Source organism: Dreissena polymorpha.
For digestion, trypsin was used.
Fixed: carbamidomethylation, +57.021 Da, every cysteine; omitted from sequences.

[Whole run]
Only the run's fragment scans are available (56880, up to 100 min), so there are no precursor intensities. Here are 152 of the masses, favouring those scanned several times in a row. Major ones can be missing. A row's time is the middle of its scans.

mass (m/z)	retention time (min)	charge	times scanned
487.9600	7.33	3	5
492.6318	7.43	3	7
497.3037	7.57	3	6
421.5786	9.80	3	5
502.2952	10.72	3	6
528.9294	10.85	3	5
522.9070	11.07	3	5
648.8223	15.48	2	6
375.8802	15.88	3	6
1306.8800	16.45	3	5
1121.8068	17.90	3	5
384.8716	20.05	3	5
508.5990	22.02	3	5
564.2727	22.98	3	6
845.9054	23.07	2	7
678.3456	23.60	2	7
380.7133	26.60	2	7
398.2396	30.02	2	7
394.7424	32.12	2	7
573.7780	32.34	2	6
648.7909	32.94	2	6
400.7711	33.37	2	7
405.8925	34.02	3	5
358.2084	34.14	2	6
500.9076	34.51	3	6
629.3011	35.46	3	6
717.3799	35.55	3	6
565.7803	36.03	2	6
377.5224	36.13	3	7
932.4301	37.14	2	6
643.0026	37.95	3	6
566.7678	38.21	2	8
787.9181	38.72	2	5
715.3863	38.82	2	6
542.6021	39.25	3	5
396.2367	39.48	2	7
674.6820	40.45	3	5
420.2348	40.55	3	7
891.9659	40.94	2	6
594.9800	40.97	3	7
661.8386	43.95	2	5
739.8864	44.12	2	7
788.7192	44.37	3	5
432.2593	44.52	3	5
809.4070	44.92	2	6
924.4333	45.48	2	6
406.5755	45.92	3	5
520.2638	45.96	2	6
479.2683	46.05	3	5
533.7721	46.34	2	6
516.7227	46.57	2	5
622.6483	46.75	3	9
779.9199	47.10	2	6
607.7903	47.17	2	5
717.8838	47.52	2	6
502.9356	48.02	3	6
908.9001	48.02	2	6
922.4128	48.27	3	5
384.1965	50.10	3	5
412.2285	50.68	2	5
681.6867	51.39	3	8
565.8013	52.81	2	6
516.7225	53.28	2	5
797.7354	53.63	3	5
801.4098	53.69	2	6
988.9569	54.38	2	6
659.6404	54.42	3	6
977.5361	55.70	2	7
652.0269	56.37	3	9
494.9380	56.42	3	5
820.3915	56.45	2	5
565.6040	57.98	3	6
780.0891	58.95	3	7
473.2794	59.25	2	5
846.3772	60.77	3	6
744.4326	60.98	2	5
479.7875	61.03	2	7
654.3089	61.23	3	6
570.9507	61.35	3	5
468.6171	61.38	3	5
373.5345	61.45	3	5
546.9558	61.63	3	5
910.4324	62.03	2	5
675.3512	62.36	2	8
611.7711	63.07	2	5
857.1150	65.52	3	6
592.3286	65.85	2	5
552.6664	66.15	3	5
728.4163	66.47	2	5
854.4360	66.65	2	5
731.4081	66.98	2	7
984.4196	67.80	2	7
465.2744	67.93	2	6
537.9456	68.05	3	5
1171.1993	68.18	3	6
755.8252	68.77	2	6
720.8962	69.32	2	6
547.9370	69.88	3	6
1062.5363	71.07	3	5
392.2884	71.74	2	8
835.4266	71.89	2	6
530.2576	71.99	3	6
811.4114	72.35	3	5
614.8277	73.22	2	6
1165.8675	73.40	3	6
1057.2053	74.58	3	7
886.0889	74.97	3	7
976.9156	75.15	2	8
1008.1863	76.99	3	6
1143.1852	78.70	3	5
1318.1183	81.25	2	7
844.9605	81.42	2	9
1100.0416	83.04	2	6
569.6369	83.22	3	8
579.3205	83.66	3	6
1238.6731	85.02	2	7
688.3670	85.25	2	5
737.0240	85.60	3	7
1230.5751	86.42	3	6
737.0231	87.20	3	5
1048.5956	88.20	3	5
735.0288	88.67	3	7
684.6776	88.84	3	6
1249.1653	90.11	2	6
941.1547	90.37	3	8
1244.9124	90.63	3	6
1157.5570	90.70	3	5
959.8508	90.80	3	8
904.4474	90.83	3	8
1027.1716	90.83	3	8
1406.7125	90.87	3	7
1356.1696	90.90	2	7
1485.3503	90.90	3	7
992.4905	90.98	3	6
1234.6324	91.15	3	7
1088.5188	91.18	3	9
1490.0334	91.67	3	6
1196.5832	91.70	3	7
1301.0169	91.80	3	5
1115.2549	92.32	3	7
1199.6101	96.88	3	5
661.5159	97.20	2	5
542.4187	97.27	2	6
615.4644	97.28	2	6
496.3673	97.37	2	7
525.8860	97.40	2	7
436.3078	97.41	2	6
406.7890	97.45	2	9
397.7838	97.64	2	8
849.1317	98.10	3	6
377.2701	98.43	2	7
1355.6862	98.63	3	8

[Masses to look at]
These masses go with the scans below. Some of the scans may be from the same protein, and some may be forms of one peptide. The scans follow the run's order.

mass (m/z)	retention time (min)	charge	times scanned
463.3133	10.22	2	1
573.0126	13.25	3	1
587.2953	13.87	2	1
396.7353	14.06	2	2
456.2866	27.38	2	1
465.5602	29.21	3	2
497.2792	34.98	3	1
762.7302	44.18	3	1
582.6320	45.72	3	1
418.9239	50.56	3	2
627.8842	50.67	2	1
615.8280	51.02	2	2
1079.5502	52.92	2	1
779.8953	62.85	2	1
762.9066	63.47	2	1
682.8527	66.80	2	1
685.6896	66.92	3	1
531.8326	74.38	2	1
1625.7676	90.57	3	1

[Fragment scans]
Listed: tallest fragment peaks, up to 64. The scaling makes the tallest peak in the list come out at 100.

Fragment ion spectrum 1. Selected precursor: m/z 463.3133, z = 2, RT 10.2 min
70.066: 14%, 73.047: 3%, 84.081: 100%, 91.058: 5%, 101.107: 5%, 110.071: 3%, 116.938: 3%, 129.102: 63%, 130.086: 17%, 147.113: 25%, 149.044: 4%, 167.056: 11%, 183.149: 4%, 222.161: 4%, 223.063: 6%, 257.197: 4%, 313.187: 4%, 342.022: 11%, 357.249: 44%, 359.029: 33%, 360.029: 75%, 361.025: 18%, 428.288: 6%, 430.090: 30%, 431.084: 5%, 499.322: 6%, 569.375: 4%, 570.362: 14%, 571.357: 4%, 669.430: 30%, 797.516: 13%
Annotated peaks: y1 +K = 147.11 | y3 +PL = 357.25 | y4 +A = 428.29 | y5 +A = 499.32 | y6 +A = 570.36 | y7 +V = 669.43 | y8 +K = 797.52 | b2 +KK = 257.20 | b6 = 569.38 | y1-H2O = 129.10 | y1-NH3 = 130.09 | a1 = 101.11 | internal VAAA = 313.19 | P immonium = 70.07 | K-NH3 immonium = 84.08
Peptide: KKVAAAPLK (99%)

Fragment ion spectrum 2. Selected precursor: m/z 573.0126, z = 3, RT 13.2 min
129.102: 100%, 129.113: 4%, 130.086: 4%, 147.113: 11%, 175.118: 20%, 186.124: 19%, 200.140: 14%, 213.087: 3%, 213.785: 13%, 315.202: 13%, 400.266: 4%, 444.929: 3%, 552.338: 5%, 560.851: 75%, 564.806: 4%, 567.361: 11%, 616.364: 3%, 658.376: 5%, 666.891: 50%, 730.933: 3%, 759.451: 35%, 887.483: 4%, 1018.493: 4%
Annotated peaks: y1 +R = 175.12 | y5 = 567.36 | y10++ = 560.85 | y12++ +PD = 666.89 | y13++ +K = 730.93 | y14++ +G = 759.45 | b2 +AK = 200.14 | y10-NH3++ = 552.34 | y12-NH3++ = 658.38 | internal KG = 186.12 | internal PD = 213.09 | R immonium = 129.11
Peptide: AKGKPDAPTKRPPVVR (90%)

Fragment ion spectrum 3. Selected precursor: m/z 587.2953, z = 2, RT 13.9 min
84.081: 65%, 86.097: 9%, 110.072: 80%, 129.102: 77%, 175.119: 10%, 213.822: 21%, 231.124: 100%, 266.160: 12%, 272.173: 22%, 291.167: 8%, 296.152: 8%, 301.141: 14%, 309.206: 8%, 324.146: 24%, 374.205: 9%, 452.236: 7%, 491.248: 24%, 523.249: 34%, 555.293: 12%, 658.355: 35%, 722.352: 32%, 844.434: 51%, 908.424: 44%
Annotated peaks: y3 +GSK = 291.17 | y8 = 722.35 | y9 +W = 908.42 | y10++ +H = 523.25 | b2 +KH = 266.16 | b3 +W = 452.24 | y1-H2O = 129.10 | y4-CH4SO = 374.21 | y8-CH4SO = 658.36 | y9-CH4SO = 844.43 | b4-H2O = 491.25 | p-CH4SO++ = 555.29 | K-NH3 immonium = 84.08 | L/I immonium = 86.10 | H immonium = 110.07
Peptide: KHWGGGIM(ox)GSK (90%)

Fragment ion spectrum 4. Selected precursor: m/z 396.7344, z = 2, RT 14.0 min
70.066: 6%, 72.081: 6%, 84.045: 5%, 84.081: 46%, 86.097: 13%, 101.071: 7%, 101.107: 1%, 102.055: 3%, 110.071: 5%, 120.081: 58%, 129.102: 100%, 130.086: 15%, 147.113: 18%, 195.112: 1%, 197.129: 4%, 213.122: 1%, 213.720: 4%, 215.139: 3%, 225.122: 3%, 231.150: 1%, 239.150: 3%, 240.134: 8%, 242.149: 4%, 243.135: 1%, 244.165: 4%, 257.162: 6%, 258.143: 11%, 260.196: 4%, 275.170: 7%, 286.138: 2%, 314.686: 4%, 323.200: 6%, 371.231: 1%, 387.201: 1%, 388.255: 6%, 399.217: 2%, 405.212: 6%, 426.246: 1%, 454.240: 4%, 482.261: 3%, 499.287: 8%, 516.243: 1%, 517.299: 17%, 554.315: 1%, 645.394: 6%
Annotated peaks: y1 +K = 147.11 | b2 +(carb)-IT = 258.14 | b3 +L = 371.23 | b5 +GA = 499.29 | y1-NH3 = 130.09 | y4-NH3 = 405.21 | b2-H2O = 240.13 | a1 = 129.10 | internal TL-H2O = 197.13 | internal TL = 215.14 | internal LGA = 242.15 | K-NH3 immonium = 84.08 | L/I immonium = 86.10 | K immonium = 101.11 | F immonium = 120.08
Peptide: (carb)-ITLGAFK (60%) / SFAVLQK (15%) / other (25%)

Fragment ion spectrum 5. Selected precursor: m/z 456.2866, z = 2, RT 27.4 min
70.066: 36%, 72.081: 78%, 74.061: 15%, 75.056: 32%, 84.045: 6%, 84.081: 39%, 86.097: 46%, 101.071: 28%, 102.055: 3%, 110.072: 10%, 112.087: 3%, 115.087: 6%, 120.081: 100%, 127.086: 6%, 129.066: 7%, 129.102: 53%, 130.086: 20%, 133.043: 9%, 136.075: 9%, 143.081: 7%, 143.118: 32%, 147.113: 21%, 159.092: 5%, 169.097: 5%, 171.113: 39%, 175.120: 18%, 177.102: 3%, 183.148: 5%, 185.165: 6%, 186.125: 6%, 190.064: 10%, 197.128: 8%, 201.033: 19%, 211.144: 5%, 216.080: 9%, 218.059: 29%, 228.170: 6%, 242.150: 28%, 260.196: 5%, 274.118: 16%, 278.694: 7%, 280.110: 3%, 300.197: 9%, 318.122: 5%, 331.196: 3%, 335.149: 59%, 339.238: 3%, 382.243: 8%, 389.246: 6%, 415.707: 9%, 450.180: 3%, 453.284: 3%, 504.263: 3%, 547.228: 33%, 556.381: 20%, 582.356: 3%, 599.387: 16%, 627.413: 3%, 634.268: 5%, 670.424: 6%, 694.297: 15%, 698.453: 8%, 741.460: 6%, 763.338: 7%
Annotated peaks: y1 +K = 147.11 | y3 +K(carb)A = 389.25 | y5 +PL = 599.39 | y5++ = 300.20 | y6 +A = 670.42 | y7 +A = 741.46 | b2 +VA = 171.11 | b3 +A = 242.15 | y1-H2O = 129.10 | y1-NH3 = 130.09 | y5-NH3 = 582.36 | a2 = 143.12 | internal PLK(carb) = 382.24 | internal APLK(carb) = 453.28 | P immonium = 70.07 | V immonium = 72.08 | K-NH3 immonium = 84.08 | L/I immonium = 86.10
Peptide: VAAAPLK(carb)AK (90%)

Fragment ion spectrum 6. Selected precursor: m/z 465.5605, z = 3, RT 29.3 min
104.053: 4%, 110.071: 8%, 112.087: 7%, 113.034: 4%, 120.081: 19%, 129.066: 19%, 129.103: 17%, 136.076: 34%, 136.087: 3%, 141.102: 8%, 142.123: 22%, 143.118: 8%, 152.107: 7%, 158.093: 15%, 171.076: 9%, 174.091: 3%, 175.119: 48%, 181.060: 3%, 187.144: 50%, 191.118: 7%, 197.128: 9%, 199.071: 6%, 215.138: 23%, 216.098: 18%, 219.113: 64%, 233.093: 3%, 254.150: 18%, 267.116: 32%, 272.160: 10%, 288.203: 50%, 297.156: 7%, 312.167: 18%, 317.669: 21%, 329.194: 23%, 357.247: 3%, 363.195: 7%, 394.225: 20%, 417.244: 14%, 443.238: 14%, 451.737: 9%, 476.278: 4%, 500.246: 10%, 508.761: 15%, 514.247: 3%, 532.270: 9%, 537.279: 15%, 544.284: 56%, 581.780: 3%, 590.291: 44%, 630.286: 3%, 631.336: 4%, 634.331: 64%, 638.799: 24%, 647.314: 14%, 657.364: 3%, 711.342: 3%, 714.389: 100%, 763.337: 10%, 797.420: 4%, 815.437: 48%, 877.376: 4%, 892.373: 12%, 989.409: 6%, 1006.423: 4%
Annotated peaks: y1 +R = 175.12 | y2 +I = 288.20 | y3 +E = 417.24 | y4 +D = 532.27 | y5 +V = 631.34 | y6++ +R = 394.23 | y7++ +D = 451.74 | y8++ +N = 508.76 | y9++ +Y = 590.29 | y10++ +N = 647.31 | b2 +TN = 216.10 | y1-NH3 = 158.09 | y8-NH3++ = 500.25 | y9-NH3++ = 581.78 | y10-NH3++ = 638.80 | b2-NH3 = 199.07 | R-NH3 immonium = 112.09 | Y immonium = 136.08
Peptide: TNYNDRVDEIR (99%)

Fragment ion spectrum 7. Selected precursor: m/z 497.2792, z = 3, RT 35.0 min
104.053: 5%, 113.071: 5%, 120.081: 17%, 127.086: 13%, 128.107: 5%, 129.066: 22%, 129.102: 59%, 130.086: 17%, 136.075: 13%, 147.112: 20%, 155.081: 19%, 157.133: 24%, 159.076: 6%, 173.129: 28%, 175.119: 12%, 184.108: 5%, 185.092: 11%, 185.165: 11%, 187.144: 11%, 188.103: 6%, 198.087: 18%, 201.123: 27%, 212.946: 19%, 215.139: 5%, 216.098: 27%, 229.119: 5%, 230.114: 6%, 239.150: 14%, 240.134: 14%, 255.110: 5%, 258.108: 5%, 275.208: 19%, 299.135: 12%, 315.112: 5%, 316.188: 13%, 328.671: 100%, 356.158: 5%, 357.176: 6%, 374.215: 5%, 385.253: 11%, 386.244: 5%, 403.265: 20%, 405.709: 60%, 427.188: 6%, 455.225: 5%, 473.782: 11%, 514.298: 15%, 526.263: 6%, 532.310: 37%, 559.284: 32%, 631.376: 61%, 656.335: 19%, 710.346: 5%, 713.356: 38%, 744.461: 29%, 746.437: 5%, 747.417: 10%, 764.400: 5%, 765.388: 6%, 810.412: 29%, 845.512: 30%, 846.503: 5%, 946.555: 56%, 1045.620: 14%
Annotated peaks: y1 +K = 147.11 | y2 +K = 275.21 | y3 +Q = 403.27 | y4 +E = 532.31 | y5 +V = 631.38 | y5++ = 316.19 | y6 +L = 744.46 | y7 +T = 845.51 | y8 +T = 946.56 | y8++ = 473.78 | y9 +V = 1045.62 | b2 +AG = 129.07 | b3 +T = 230.11 | y1-H2O = 129.10 | y1-NH3 = 130.09 | y3-H2O = 385.25 | y3-NH3 = 386.24 | y4-H2O = 514.30 | b5-H2O = 427.19 | b6-H2O = 526.26 | internal VEQ = 357.18
Peptide: AGTNTVTTLVEQKK (99%)
Likely co-fragmented peptide: ALPGPPDATR [z=2] - y1 = 175.12 | y5 = 559.28 | y6 = 656.34 | y7 = 713.36 | y8 = 810.41

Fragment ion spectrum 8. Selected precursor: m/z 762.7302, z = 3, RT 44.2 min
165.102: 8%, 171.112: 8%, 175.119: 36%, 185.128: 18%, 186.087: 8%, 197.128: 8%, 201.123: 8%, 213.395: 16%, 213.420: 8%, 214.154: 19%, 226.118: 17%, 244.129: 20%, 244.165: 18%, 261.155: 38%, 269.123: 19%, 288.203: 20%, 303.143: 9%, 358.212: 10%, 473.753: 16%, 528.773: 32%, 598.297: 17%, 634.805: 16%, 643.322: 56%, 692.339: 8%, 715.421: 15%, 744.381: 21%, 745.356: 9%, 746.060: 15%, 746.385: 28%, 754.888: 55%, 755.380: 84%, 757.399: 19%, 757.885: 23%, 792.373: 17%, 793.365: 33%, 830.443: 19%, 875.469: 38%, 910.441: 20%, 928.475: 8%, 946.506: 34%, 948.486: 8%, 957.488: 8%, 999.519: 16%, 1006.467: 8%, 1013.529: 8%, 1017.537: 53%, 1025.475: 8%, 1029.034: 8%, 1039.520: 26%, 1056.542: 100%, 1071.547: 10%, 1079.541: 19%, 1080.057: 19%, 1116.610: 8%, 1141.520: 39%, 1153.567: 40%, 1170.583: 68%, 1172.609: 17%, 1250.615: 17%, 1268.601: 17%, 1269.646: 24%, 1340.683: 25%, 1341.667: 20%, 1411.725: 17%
Annotated peaks: y2 +NK = 261.16 | y6 = 715.42 | y6++ = 358.21 | y7 +D = 830.44 | y9 +PE = 1056.54 | y9++ = 528.77 | y10 +N = 1170.58 | y11 +V = 1269.65 | y12 +A = 1340.68 | y13 +A = 1411.73 | y19++ = 1029.03 | y20++ +T = 1079.54 | b8 = 875.47 | b9 +A = 946.51 | b9++ = 473.75 | b10 +A = 1017.54 | b11 +V = 1116.61 | b19++ = 1013.53 | y2-NH3 = 244.13 | y9-NH3 = 1039.52 | y10-NH3 = 1153.57 | b7-H2O = 744.38 | b7-NH3 = 745.36 | b9-H2O = 928.48 | b10-H2O = 999.52 | internal AV = 171.11 | internal LA = 185.13 | internal NA = 186.09
Peptide: KTTSCLALAAVNPEDRNALNK (90%)

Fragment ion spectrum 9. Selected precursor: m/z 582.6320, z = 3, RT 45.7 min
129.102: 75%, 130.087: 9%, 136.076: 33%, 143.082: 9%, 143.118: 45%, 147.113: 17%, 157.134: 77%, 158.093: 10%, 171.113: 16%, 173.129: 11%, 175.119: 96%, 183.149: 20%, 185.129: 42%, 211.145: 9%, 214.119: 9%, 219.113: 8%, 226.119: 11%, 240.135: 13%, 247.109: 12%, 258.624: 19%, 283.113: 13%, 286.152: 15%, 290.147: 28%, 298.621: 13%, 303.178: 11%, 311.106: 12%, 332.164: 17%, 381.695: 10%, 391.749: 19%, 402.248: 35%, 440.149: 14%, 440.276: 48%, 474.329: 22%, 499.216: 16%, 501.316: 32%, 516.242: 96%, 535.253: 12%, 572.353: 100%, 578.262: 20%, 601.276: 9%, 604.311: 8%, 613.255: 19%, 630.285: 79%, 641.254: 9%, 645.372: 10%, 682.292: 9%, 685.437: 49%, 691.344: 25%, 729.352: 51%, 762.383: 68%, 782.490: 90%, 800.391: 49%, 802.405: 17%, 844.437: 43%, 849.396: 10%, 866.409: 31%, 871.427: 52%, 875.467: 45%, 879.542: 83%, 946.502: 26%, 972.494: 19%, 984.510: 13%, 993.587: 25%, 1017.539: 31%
Against scan 8, the neutral mass is about 540.29 Da lighter. Shared peaks include that scan's b8, b9 and b10. Shifted by that mass, divided by the ion's charge: that scan's y7 to 290.15 (y2 here), y9 to 516.24 (y4 here), y9++ to 258.62 (y4++ here), y10 to 630.29 (y5 here), y11 to 729.35 (y6 here).
Annotated peaks: y1 +R = 175.12 | y2 +D = 290.15 | y4 +PE = 516.24 | y4++ = 258.62 | y5 +N = 630.29 | y6 +V = 729.35 | y7 +A = 800.39 | y8 +A = 871.43 | y9 +L = 984.51 | b5 = 578.26 | b6 +L = 691.34 | b7 +A = 762.38 | b7++ = 381.70 | b8 +L = 875.47 | b9 +A = 946.50 | b10 +A = 1017.54 | y1-NH3 = 158.09 | y4-NH3 = 499.22 | y5-NH3 = 613.26
Peptide: KTTSCLALAAVNPEDR (99%)
Likely co-fragmented peptide: ALM(ox)YEKNPPLAVVQR [z=3] - b2 = 185.13 | y2 = 303.18 | b3 = 332.16 | y3 = 402.25 | y4 = 501.32 | y5 = 572.35 | y6 = 685.44 | y7 = 782.49 | b7 = 866.41 | y8 = 879.54 | y9 = 993.59

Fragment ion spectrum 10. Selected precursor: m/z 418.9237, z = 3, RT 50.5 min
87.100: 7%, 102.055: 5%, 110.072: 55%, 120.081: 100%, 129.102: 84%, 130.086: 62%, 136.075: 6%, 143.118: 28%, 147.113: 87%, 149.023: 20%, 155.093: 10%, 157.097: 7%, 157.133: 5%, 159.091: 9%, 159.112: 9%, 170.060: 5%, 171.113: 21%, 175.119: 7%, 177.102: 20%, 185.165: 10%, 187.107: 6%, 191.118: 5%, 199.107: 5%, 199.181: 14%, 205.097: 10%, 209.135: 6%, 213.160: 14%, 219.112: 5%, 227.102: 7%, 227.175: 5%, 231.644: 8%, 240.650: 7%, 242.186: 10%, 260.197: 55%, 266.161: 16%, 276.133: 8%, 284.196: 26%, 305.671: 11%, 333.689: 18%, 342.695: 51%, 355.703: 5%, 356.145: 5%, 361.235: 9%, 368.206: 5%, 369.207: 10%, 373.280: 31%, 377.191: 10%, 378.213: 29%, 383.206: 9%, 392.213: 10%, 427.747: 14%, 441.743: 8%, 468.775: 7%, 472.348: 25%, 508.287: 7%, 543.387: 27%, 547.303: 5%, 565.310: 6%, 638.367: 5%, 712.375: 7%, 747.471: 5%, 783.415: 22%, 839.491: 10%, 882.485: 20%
Annotated peaks: y1 +K = 147.11 | y2 +L = 260.20 | y3 +L = 373.28 | y4 +V = 472.35 | y5 +A = 543.39 | y7 +GF = 747.47 | b2 +HK = 266.16 | b4 +LE = 508.29 | b5 +G = 565.31 | b6 +F = 712.38 | b7 +A = 783.42 | b7++ = 392.21 | b8 +V = 882.49 | b8++ = 441.74 | y1-H2O = 129.10 | y1-NH3 = 130.09 | y2-H2O = 242.19 | b3-H2O = 361.24 | b5-H2O = 547.30 | b7-H2O++ = 383.21 | internal AV-CO = 143.12 | internal AV = 171.11 | internal GF-CO = 177.10 | internal VL-CO = 185.17 | internal FA-CO = 191.12 | internal LL-CO = 199.18 | internal GF = 205.10 | internal VL = 213.16 | internal FA = 219.11 | internal LL = 227.18 | internal GFA = 276.13 | internal AVL = 284.20 | E immonium = 102.06 | H immonium = 110.07 | F immonium = 120.08
Peptide: HKLEGFAVLLK (99%)

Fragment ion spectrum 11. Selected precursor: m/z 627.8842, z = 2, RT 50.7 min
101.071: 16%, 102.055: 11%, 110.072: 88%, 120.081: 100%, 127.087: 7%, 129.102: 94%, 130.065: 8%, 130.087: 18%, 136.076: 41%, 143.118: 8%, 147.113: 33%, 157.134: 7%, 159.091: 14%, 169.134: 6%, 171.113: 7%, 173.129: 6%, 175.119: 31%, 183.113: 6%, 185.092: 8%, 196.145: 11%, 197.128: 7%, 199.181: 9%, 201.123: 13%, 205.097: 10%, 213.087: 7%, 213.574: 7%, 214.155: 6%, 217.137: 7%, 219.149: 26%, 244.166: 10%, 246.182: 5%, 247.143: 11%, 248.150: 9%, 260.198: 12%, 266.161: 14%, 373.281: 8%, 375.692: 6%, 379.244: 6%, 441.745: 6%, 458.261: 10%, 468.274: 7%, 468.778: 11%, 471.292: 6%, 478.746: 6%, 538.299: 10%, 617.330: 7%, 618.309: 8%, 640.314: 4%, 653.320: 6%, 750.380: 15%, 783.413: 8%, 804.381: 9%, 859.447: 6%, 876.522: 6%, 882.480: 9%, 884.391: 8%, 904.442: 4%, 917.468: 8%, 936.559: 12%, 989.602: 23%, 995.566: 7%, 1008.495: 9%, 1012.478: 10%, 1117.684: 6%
Same neutral mass as scan 10, at another charge and at about the same time. The peaks in common include scan 10's b2, b7, b8, b8++, y1, y2 and y3.
Annotated peaks: y1 +K = 147.11 | y2 +L = 260.20 | y3 +L = 373.28 | y8 = 876.52 | y9 +L = 989.60 | b2 +HK = 266.16 | b3 +L = 379.24 | b7 = 783.41 | b8 +V = 882.48 | b8++ = 441.75 | b9 +L = 995.57 | y1-H2O = 129.10 | y1-NH3 = 130.09 | b2-H2O = 248.15 | E immonium = 102.06 | H immonium = 110.07 | F immonium = 120.08
Peptide: HKLEGFAVLLK (99%)

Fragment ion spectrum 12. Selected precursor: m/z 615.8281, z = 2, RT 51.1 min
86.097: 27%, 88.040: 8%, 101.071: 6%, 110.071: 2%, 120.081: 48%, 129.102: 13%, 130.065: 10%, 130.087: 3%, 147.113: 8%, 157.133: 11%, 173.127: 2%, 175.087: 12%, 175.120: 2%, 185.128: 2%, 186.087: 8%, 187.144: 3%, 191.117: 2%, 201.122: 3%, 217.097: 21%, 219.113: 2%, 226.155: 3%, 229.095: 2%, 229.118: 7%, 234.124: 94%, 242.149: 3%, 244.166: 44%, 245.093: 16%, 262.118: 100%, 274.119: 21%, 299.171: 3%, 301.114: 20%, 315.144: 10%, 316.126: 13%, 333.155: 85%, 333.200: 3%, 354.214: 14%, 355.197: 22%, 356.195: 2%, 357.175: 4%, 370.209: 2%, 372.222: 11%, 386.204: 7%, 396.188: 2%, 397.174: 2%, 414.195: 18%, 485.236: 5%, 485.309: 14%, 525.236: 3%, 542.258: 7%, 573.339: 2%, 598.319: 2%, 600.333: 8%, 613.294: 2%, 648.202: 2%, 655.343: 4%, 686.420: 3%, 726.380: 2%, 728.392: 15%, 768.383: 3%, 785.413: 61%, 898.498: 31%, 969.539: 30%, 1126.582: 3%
Annotated peaks: y1 +K = 147.11 | y2 +P = 244.17 | y3 +Q = 372.22 | y4 +I = 485.31 | y5 +D = 600.33 | y6 +Q = 728.39 | y7 +G = 785.41 | y8 +I = 898.50 | y9 +A = 969.54 | b2 +NF = 262.12 | b3 +A = 333.16 | y1-H2O = 129.10 | y1-NH3 = 130.09 | y2-H2O = 226.16 | y3-H2O = 354.21 | y3-NH3 = 355.20 | y7-NH3 = 768.38 | b2-NH3 = 245.09 | b3-H2O = 315.14 | b3-NH3 = 316.13 | a2 = 234.12 | internal AI-CO = 157.13 | internal AI = 185.13 | internal GQ = 186.09 | internal FA-CO = 191.12 | internal DI-CO = 201.12 | internal FA = 219.11 | internal DI = 229.12 | internal IQ = 242.15 | internal IGQ = 299.17 | internal GQD = 301.11 | internal QDI = 357.18 | internal AIGQ = 370.21 | internal IGQD = 414.20 | internal QDIQ = 485.24 | L/I immonium = 86.10 | D immonium = 88.04 | Q immonium = 101.07 | F immonium = 120.08
Peptide: NFAIGQDIQPK (99%)

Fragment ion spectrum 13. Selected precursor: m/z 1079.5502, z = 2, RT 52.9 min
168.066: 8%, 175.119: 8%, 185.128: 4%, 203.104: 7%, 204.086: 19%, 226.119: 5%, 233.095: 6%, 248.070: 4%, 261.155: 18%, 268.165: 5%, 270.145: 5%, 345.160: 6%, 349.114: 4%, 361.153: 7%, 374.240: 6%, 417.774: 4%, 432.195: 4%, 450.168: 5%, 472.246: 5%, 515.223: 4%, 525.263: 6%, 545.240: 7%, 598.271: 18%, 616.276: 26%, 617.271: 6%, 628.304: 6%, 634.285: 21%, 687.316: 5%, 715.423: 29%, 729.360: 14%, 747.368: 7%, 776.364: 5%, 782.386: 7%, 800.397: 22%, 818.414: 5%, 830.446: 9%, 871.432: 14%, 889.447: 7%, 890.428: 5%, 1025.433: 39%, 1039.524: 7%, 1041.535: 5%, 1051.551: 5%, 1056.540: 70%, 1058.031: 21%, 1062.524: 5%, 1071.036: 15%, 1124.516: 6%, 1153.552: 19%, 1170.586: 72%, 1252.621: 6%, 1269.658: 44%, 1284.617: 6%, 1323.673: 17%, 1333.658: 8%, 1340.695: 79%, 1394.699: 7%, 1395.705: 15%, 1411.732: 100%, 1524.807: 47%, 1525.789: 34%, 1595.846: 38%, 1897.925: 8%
Compared with scan 8, this peptide measures about 128.08 Da lighter. Shared peaks include that scan's y2, y6, y7, y9, y10, y11, y12 and y13. Shifted by that mass: that scan's b8 to 747.37 (b7 here), b9 to 818.41 (b8 here), b10 to 889.45 (b9 here).
Annotated peaks: y2 +NK = 261.16 | y3 +L = 374.24 | y6 +RNA = 715.42 | y7 +D = 830.45 | y9 +PE = 1056.54 | y10 +N = 1170.59 | y11 +V = 1269.66 | y12 +A = 1340.70 | y13 +A = 1411.73 | y14 +L = 1524.81 | y15 +A = 1595.85 | b2 +TT = 203.10 | b4 +SC = 450.17 | b6 +LA = 634.29 | b7 +L = 747.37 | b8 +A = 818.41 | b9 +A = 889.45 | b15++ = 800.40 | b18 +NAL = 1897.93 | y9-NH3 = 1039.52 | y10-NH3 = 1153.55 | y11-NH3 = 1252.62 | y12-NH3 = 1323.67 | y13-NH3 = 1394.70 | b5-H2O = 545.24 | b6-H2O = 616.28 | b7-H2O = 729.36 | b9-H2O = 871.43 | p-NH3++ = 1071.04 | internal LA = 185.13 | internal SC = 248.07 | internal CLA = 345.16 | internal SCL = 361.15 | internal EDRN = 515.22
Peptide: TTSCLALAAVNPEDRNALNK (99%)

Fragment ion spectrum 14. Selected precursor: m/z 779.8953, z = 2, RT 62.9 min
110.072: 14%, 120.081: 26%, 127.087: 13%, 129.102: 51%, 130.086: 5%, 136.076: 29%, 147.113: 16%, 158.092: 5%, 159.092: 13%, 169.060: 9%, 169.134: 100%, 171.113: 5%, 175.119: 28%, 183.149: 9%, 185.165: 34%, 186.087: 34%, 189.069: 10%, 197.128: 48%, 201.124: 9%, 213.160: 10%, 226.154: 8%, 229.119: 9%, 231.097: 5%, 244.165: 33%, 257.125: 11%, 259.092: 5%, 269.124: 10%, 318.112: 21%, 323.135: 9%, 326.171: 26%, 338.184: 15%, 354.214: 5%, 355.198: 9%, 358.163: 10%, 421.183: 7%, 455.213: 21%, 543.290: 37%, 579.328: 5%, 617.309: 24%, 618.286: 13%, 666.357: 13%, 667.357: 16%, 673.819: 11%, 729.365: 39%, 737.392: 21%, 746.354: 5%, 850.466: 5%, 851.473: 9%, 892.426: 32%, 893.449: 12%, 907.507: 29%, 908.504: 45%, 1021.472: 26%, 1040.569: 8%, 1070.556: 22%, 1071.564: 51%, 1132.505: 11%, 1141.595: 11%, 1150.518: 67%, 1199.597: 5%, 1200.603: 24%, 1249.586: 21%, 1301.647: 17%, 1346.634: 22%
Annotated peaks: y1 +K = 147.11 | y2 +P = 244.17 | y5 +GNQ = 543.29 | y6 +W = 729.37 | y7 +Y = 892.43 | y8 +E = 1021.47 | y9 +E = 1150.52 | y10 +V = 1249.59 | y11 +P = 1346.63 | y11++ = 673.82 | b2 +LV = 213.16 | b6 = 667.36 | y1-H2O = 129.10 | y1-NH3 = 130.09 | y2-H2O = 226.15 | y3-H2O = 354.21 | y3-NH3 = 355.20 | y9-H2O = 1132.51 | a2 = 185.17 | internal PVE = 326.17 | internal VEE = 358.16 | internal PVEE = 455.21 | Y immonium = 136.08 | W immonium = 159.09
Peptide: LVPVEEYWGNQPK (99%)
Likely co-fragmented peptide: ANATEYGLASGVFTR [z=2] - y1 = 175.12 | b2 = 186.09 | b3 = 257.13 | y5 = 579.33 | y6 = 666.36 | y7 = 737.39 | y10 = 1070.56 | y11 = 1199.60

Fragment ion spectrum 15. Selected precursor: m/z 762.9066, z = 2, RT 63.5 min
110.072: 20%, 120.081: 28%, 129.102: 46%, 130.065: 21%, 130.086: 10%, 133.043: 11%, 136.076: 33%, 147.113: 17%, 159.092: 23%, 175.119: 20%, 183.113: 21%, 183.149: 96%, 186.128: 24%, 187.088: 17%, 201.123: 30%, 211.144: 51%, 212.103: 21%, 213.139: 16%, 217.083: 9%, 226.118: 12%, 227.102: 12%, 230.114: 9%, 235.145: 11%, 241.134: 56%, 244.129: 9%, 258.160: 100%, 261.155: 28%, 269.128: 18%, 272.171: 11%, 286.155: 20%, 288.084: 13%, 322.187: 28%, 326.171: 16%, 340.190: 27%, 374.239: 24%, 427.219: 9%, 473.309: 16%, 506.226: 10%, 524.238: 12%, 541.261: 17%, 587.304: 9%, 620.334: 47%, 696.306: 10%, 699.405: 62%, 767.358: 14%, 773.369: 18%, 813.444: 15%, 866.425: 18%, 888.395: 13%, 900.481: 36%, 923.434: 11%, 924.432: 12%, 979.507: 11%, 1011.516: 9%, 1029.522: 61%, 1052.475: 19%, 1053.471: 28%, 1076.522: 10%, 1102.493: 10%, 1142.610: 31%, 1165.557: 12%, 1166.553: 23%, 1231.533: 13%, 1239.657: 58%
Annotated peaks: y1 +K = 147.11 | y2 +N = 261.16 | y3 +L = 374.24 | y4 +V = 473.31 | y6 +PE = 699.41 | y7 +N = 813.44 | y8 +S = 900.48 | y9 +E = 1029.52 | y10 +L = 1142.61 | y11 +P = 1239.66 | y11++ = 620.33 | b2 +WV = 286.16 | y1-H2O = 129.10 | y1-NH3 = 130.09 | y2-NH3 = 244.13 | y9-H2O = 1011.52 | a2 = 258.16 | internal PEV = 326.17 | internal PLES = 427.22 | internal PLESN = 541.26 | W immonium = 159.09
Peptide: WVPLESNPEVLNK (99%)

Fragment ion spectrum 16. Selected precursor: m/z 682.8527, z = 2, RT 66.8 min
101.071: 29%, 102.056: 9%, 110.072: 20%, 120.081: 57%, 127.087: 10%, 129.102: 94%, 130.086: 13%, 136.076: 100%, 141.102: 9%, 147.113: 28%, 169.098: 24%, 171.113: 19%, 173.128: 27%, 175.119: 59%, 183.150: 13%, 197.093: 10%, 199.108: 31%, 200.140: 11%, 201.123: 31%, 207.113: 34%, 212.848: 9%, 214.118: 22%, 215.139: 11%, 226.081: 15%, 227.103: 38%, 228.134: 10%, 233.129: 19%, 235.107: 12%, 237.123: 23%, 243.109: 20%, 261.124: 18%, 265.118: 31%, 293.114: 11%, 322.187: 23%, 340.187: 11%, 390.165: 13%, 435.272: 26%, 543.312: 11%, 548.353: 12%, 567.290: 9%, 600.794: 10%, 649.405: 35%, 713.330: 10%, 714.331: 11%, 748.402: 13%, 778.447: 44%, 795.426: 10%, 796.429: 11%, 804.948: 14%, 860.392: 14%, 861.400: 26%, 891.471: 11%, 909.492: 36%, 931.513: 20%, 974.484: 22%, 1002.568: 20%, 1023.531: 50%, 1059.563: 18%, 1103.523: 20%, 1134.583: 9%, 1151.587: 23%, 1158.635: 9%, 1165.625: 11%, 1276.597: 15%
Annotated peaks: y1 +R = 175.12 | y2 +F = 322.19 | y3 +L = 435.27 | y4 +I = 548.35 | y5 +T = 649.41 | y6 +E = 778.45 | y7 +M = 909.49 | y8 +N = 1023.53 | y9 +Q = 1151.59 | b2 +VN = 214.12 | y7-H2O = 891.47 | y9-H2O++ = 567.29 | b2-NH3 = 197.09 | Q immonium = 101.07 | E immonium = 102.06 | F immonium = 120.08
Peptide: VNQNMETILFR (99%)

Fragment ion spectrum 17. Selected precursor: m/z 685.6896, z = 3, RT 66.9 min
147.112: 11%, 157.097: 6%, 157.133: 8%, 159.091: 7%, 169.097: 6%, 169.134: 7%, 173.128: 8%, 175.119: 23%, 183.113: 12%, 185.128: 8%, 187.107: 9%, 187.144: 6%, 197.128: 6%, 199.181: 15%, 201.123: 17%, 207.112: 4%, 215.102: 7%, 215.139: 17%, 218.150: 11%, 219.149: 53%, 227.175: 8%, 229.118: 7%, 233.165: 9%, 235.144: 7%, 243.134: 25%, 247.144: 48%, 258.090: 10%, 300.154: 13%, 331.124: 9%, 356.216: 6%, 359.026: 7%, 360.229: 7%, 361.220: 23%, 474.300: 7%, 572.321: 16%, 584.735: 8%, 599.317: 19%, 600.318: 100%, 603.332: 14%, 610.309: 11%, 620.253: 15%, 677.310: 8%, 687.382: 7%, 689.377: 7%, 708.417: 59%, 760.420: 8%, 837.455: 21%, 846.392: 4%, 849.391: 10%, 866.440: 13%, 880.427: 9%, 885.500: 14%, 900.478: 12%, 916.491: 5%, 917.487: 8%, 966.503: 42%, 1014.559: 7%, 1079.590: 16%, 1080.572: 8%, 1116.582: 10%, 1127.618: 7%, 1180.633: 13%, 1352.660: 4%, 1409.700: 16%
Annotated peaks: y1 +R = 175.12 | y3 +SV = 361.22 | y4 +I = 474.30 | y6 +PH = 708.42 | y7 +E = 837.46 | y8 +E = 966.50 | y9 +I = 1079.59 | y10 +T = 1180.63 | y13 +GGD = 1409.70 | b2 +VF = 247.14 | b3 +I = 360.23 | a2 = 219.15 | internal IAD = 300.15 | internal GGDT = 331.12
Peptide: VFIADVGGDTIEEPHISVR via the M+1 peak (99%)

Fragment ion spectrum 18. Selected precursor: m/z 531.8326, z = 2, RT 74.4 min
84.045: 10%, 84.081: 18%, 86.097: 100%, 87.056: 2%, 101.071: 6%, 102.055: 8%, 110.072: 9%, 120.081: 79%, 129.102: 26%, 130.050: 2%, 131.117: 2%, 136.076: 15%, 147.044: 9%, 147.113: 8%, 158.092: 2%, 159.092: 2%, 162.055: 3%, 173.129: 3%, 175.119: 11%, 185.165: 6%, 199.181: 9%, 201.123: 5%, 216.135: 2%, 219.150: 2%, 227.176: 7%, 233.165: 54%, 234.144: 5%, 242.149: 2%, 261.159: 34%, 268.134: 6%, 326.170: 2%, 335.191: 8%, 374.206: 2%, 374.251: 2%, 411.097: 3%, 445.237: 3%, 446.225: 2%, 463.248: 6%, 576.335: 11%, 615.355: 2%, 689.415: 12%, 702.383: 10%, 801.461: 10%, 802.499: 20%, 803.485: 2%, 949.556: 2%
Annotated peaks: y1 +K = 147.11 | y2 +S = 234.14 | y3 +T = 335.19 | y4 +Q = 463.25 | y5 +L = 576.34 | y6 +L = 689.42 | y7 +L = 802.50 | y8 +F = 949.56 | b2 +LF = 261.16 | y1-H2O = 129.10 | y2-H2O = 216.14 | y4-H2O = 445.24 | y4-NH3 = 446.23 | a2 = 233.17 | internal LL-CO = 199.18 | internal LL = 227.18 | internal LQ = 242.15 | Q-NH3 immonium = 84.05 | K-NH3 immonium = 84.08 | L/I immonium = 86.10 | Q immonium = 101.07 | F immonium = 120.08
Peptide: LFLLLQTSK (99%)

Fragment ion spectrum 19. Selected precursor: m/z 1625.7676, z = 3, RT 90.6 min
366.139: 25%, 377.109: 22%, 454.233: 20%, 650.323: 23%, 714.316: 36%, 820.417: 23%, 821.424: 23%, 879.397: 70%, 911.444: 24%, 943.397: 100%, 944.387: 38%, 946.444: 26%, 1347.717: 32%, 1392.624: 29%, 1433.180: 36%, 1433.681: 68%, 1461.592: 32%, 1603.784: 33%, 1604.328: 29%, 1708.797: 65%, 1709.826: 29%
Annotated peaks: none
Peptide: no confident match

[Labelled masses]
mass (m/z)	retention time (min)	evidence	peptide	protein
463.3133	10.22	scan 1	KKVAAAPLK	60S ribosomal protein L7a (A0A9D4J7A4)
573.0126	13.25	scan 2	AKGKPDAPTKRPPVVR	60S ribosomal protein L7a (A0A9D4J7A4)
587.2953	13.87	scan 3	KHWGGGIM(ox)GSK	60S ribosomal protein L7a (A0A9D4J7A4)
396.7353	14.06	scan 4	(carb)-ITLGAFK (uncertain)	Ubiquitin carboxyl-terminal hydrolase 47 (A0A9D4HRF3), if the peptide is right
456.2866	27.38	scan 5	VAAAPLK(carb)AK	60S ribosomal protein L7a (A0A9D4J7A4)
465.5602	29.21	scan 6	TNYNDRVDEIR	60S ribosomal protein L7a (A0A9D4J7A4)
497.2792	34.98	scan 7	AGTNTVTTLVEQKK	60S ribosomal protein L7a (A0A9D4J7A4)
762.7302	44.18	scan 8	KTTSCLALAAVNPEDRNALNK	60S ribosomal protein L7a (A0A9D4J7A4)
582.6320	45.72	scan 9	KTTSCLALAAVNPEDR	60S ribosomal protein L7a (A0A9D4J7A4)
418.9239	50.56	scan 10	HKLEGFAVLLK	UspA domain-containing protein (A0A9D4S5V4)
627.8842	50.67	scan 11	HKLEGFAVLLK	UspA domain-containing protein (A0A9D4S5V4)
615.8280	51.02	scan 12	NFAIGQDIQPK	60S ribosomal protein L7a (A0A9D4J7A4)
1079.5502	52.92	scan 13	TTSCLALAAVNPEDRNALNK	60S ribosomal protein L7a (A0A9D4J7A4)
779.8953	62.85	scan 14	LVPVEEYWGNQPK	HP domain-containing protein (A0A9D4DGE7)
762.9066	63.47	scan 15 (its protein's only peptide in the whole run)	WVPLESNPEVLNK	Ubiquitin carboxyl-terminal hydrolase (A0A9D4HD88) (rests on one peptide)
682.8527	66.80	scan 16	VNQNMETILFR	HP domain-containing protein (A0A9D4DGE7)
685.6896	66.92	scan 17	VFIADVGGDTIEEPHISVR via the M+1 peak	Ubiquitin carboxyl-terminal hydrolase 47 (A0A9D4HRF3)
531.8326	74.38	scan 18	LFLLLQTSK	Ubiquitin carboxyl-terminal hydrolase 47 (A0A9D4HRF3)
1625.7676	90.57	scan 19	unknown	-

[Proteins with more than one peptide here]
- Scans 1, 2, 3, 5, 6, 7, 8, 9, 12 and 13: 10 peptides of 60S ribosomal protein L7a (DPMN_156138, A0A9D4J7A4). These scans cover residues 9-19, 38-48, 122-151, 197-217 and 224-245 of its 266 residues.
- Scans 14 and 16: 2 peptides of HP domain-containing protein (DPMN_182050, A0A9D4DGE7). These scans cover residues 494-506 and 589-599 of its 1146 residues.
- Scans 17 and 18: 2 peptides of Ubiquitin carboxyl-terminal hydrolase 47 (DPMN_054623, A0A9D4HRF3). These scans cover residues 222-230 and 701-719 of its 1436 residues. Scan 4 may belong here too.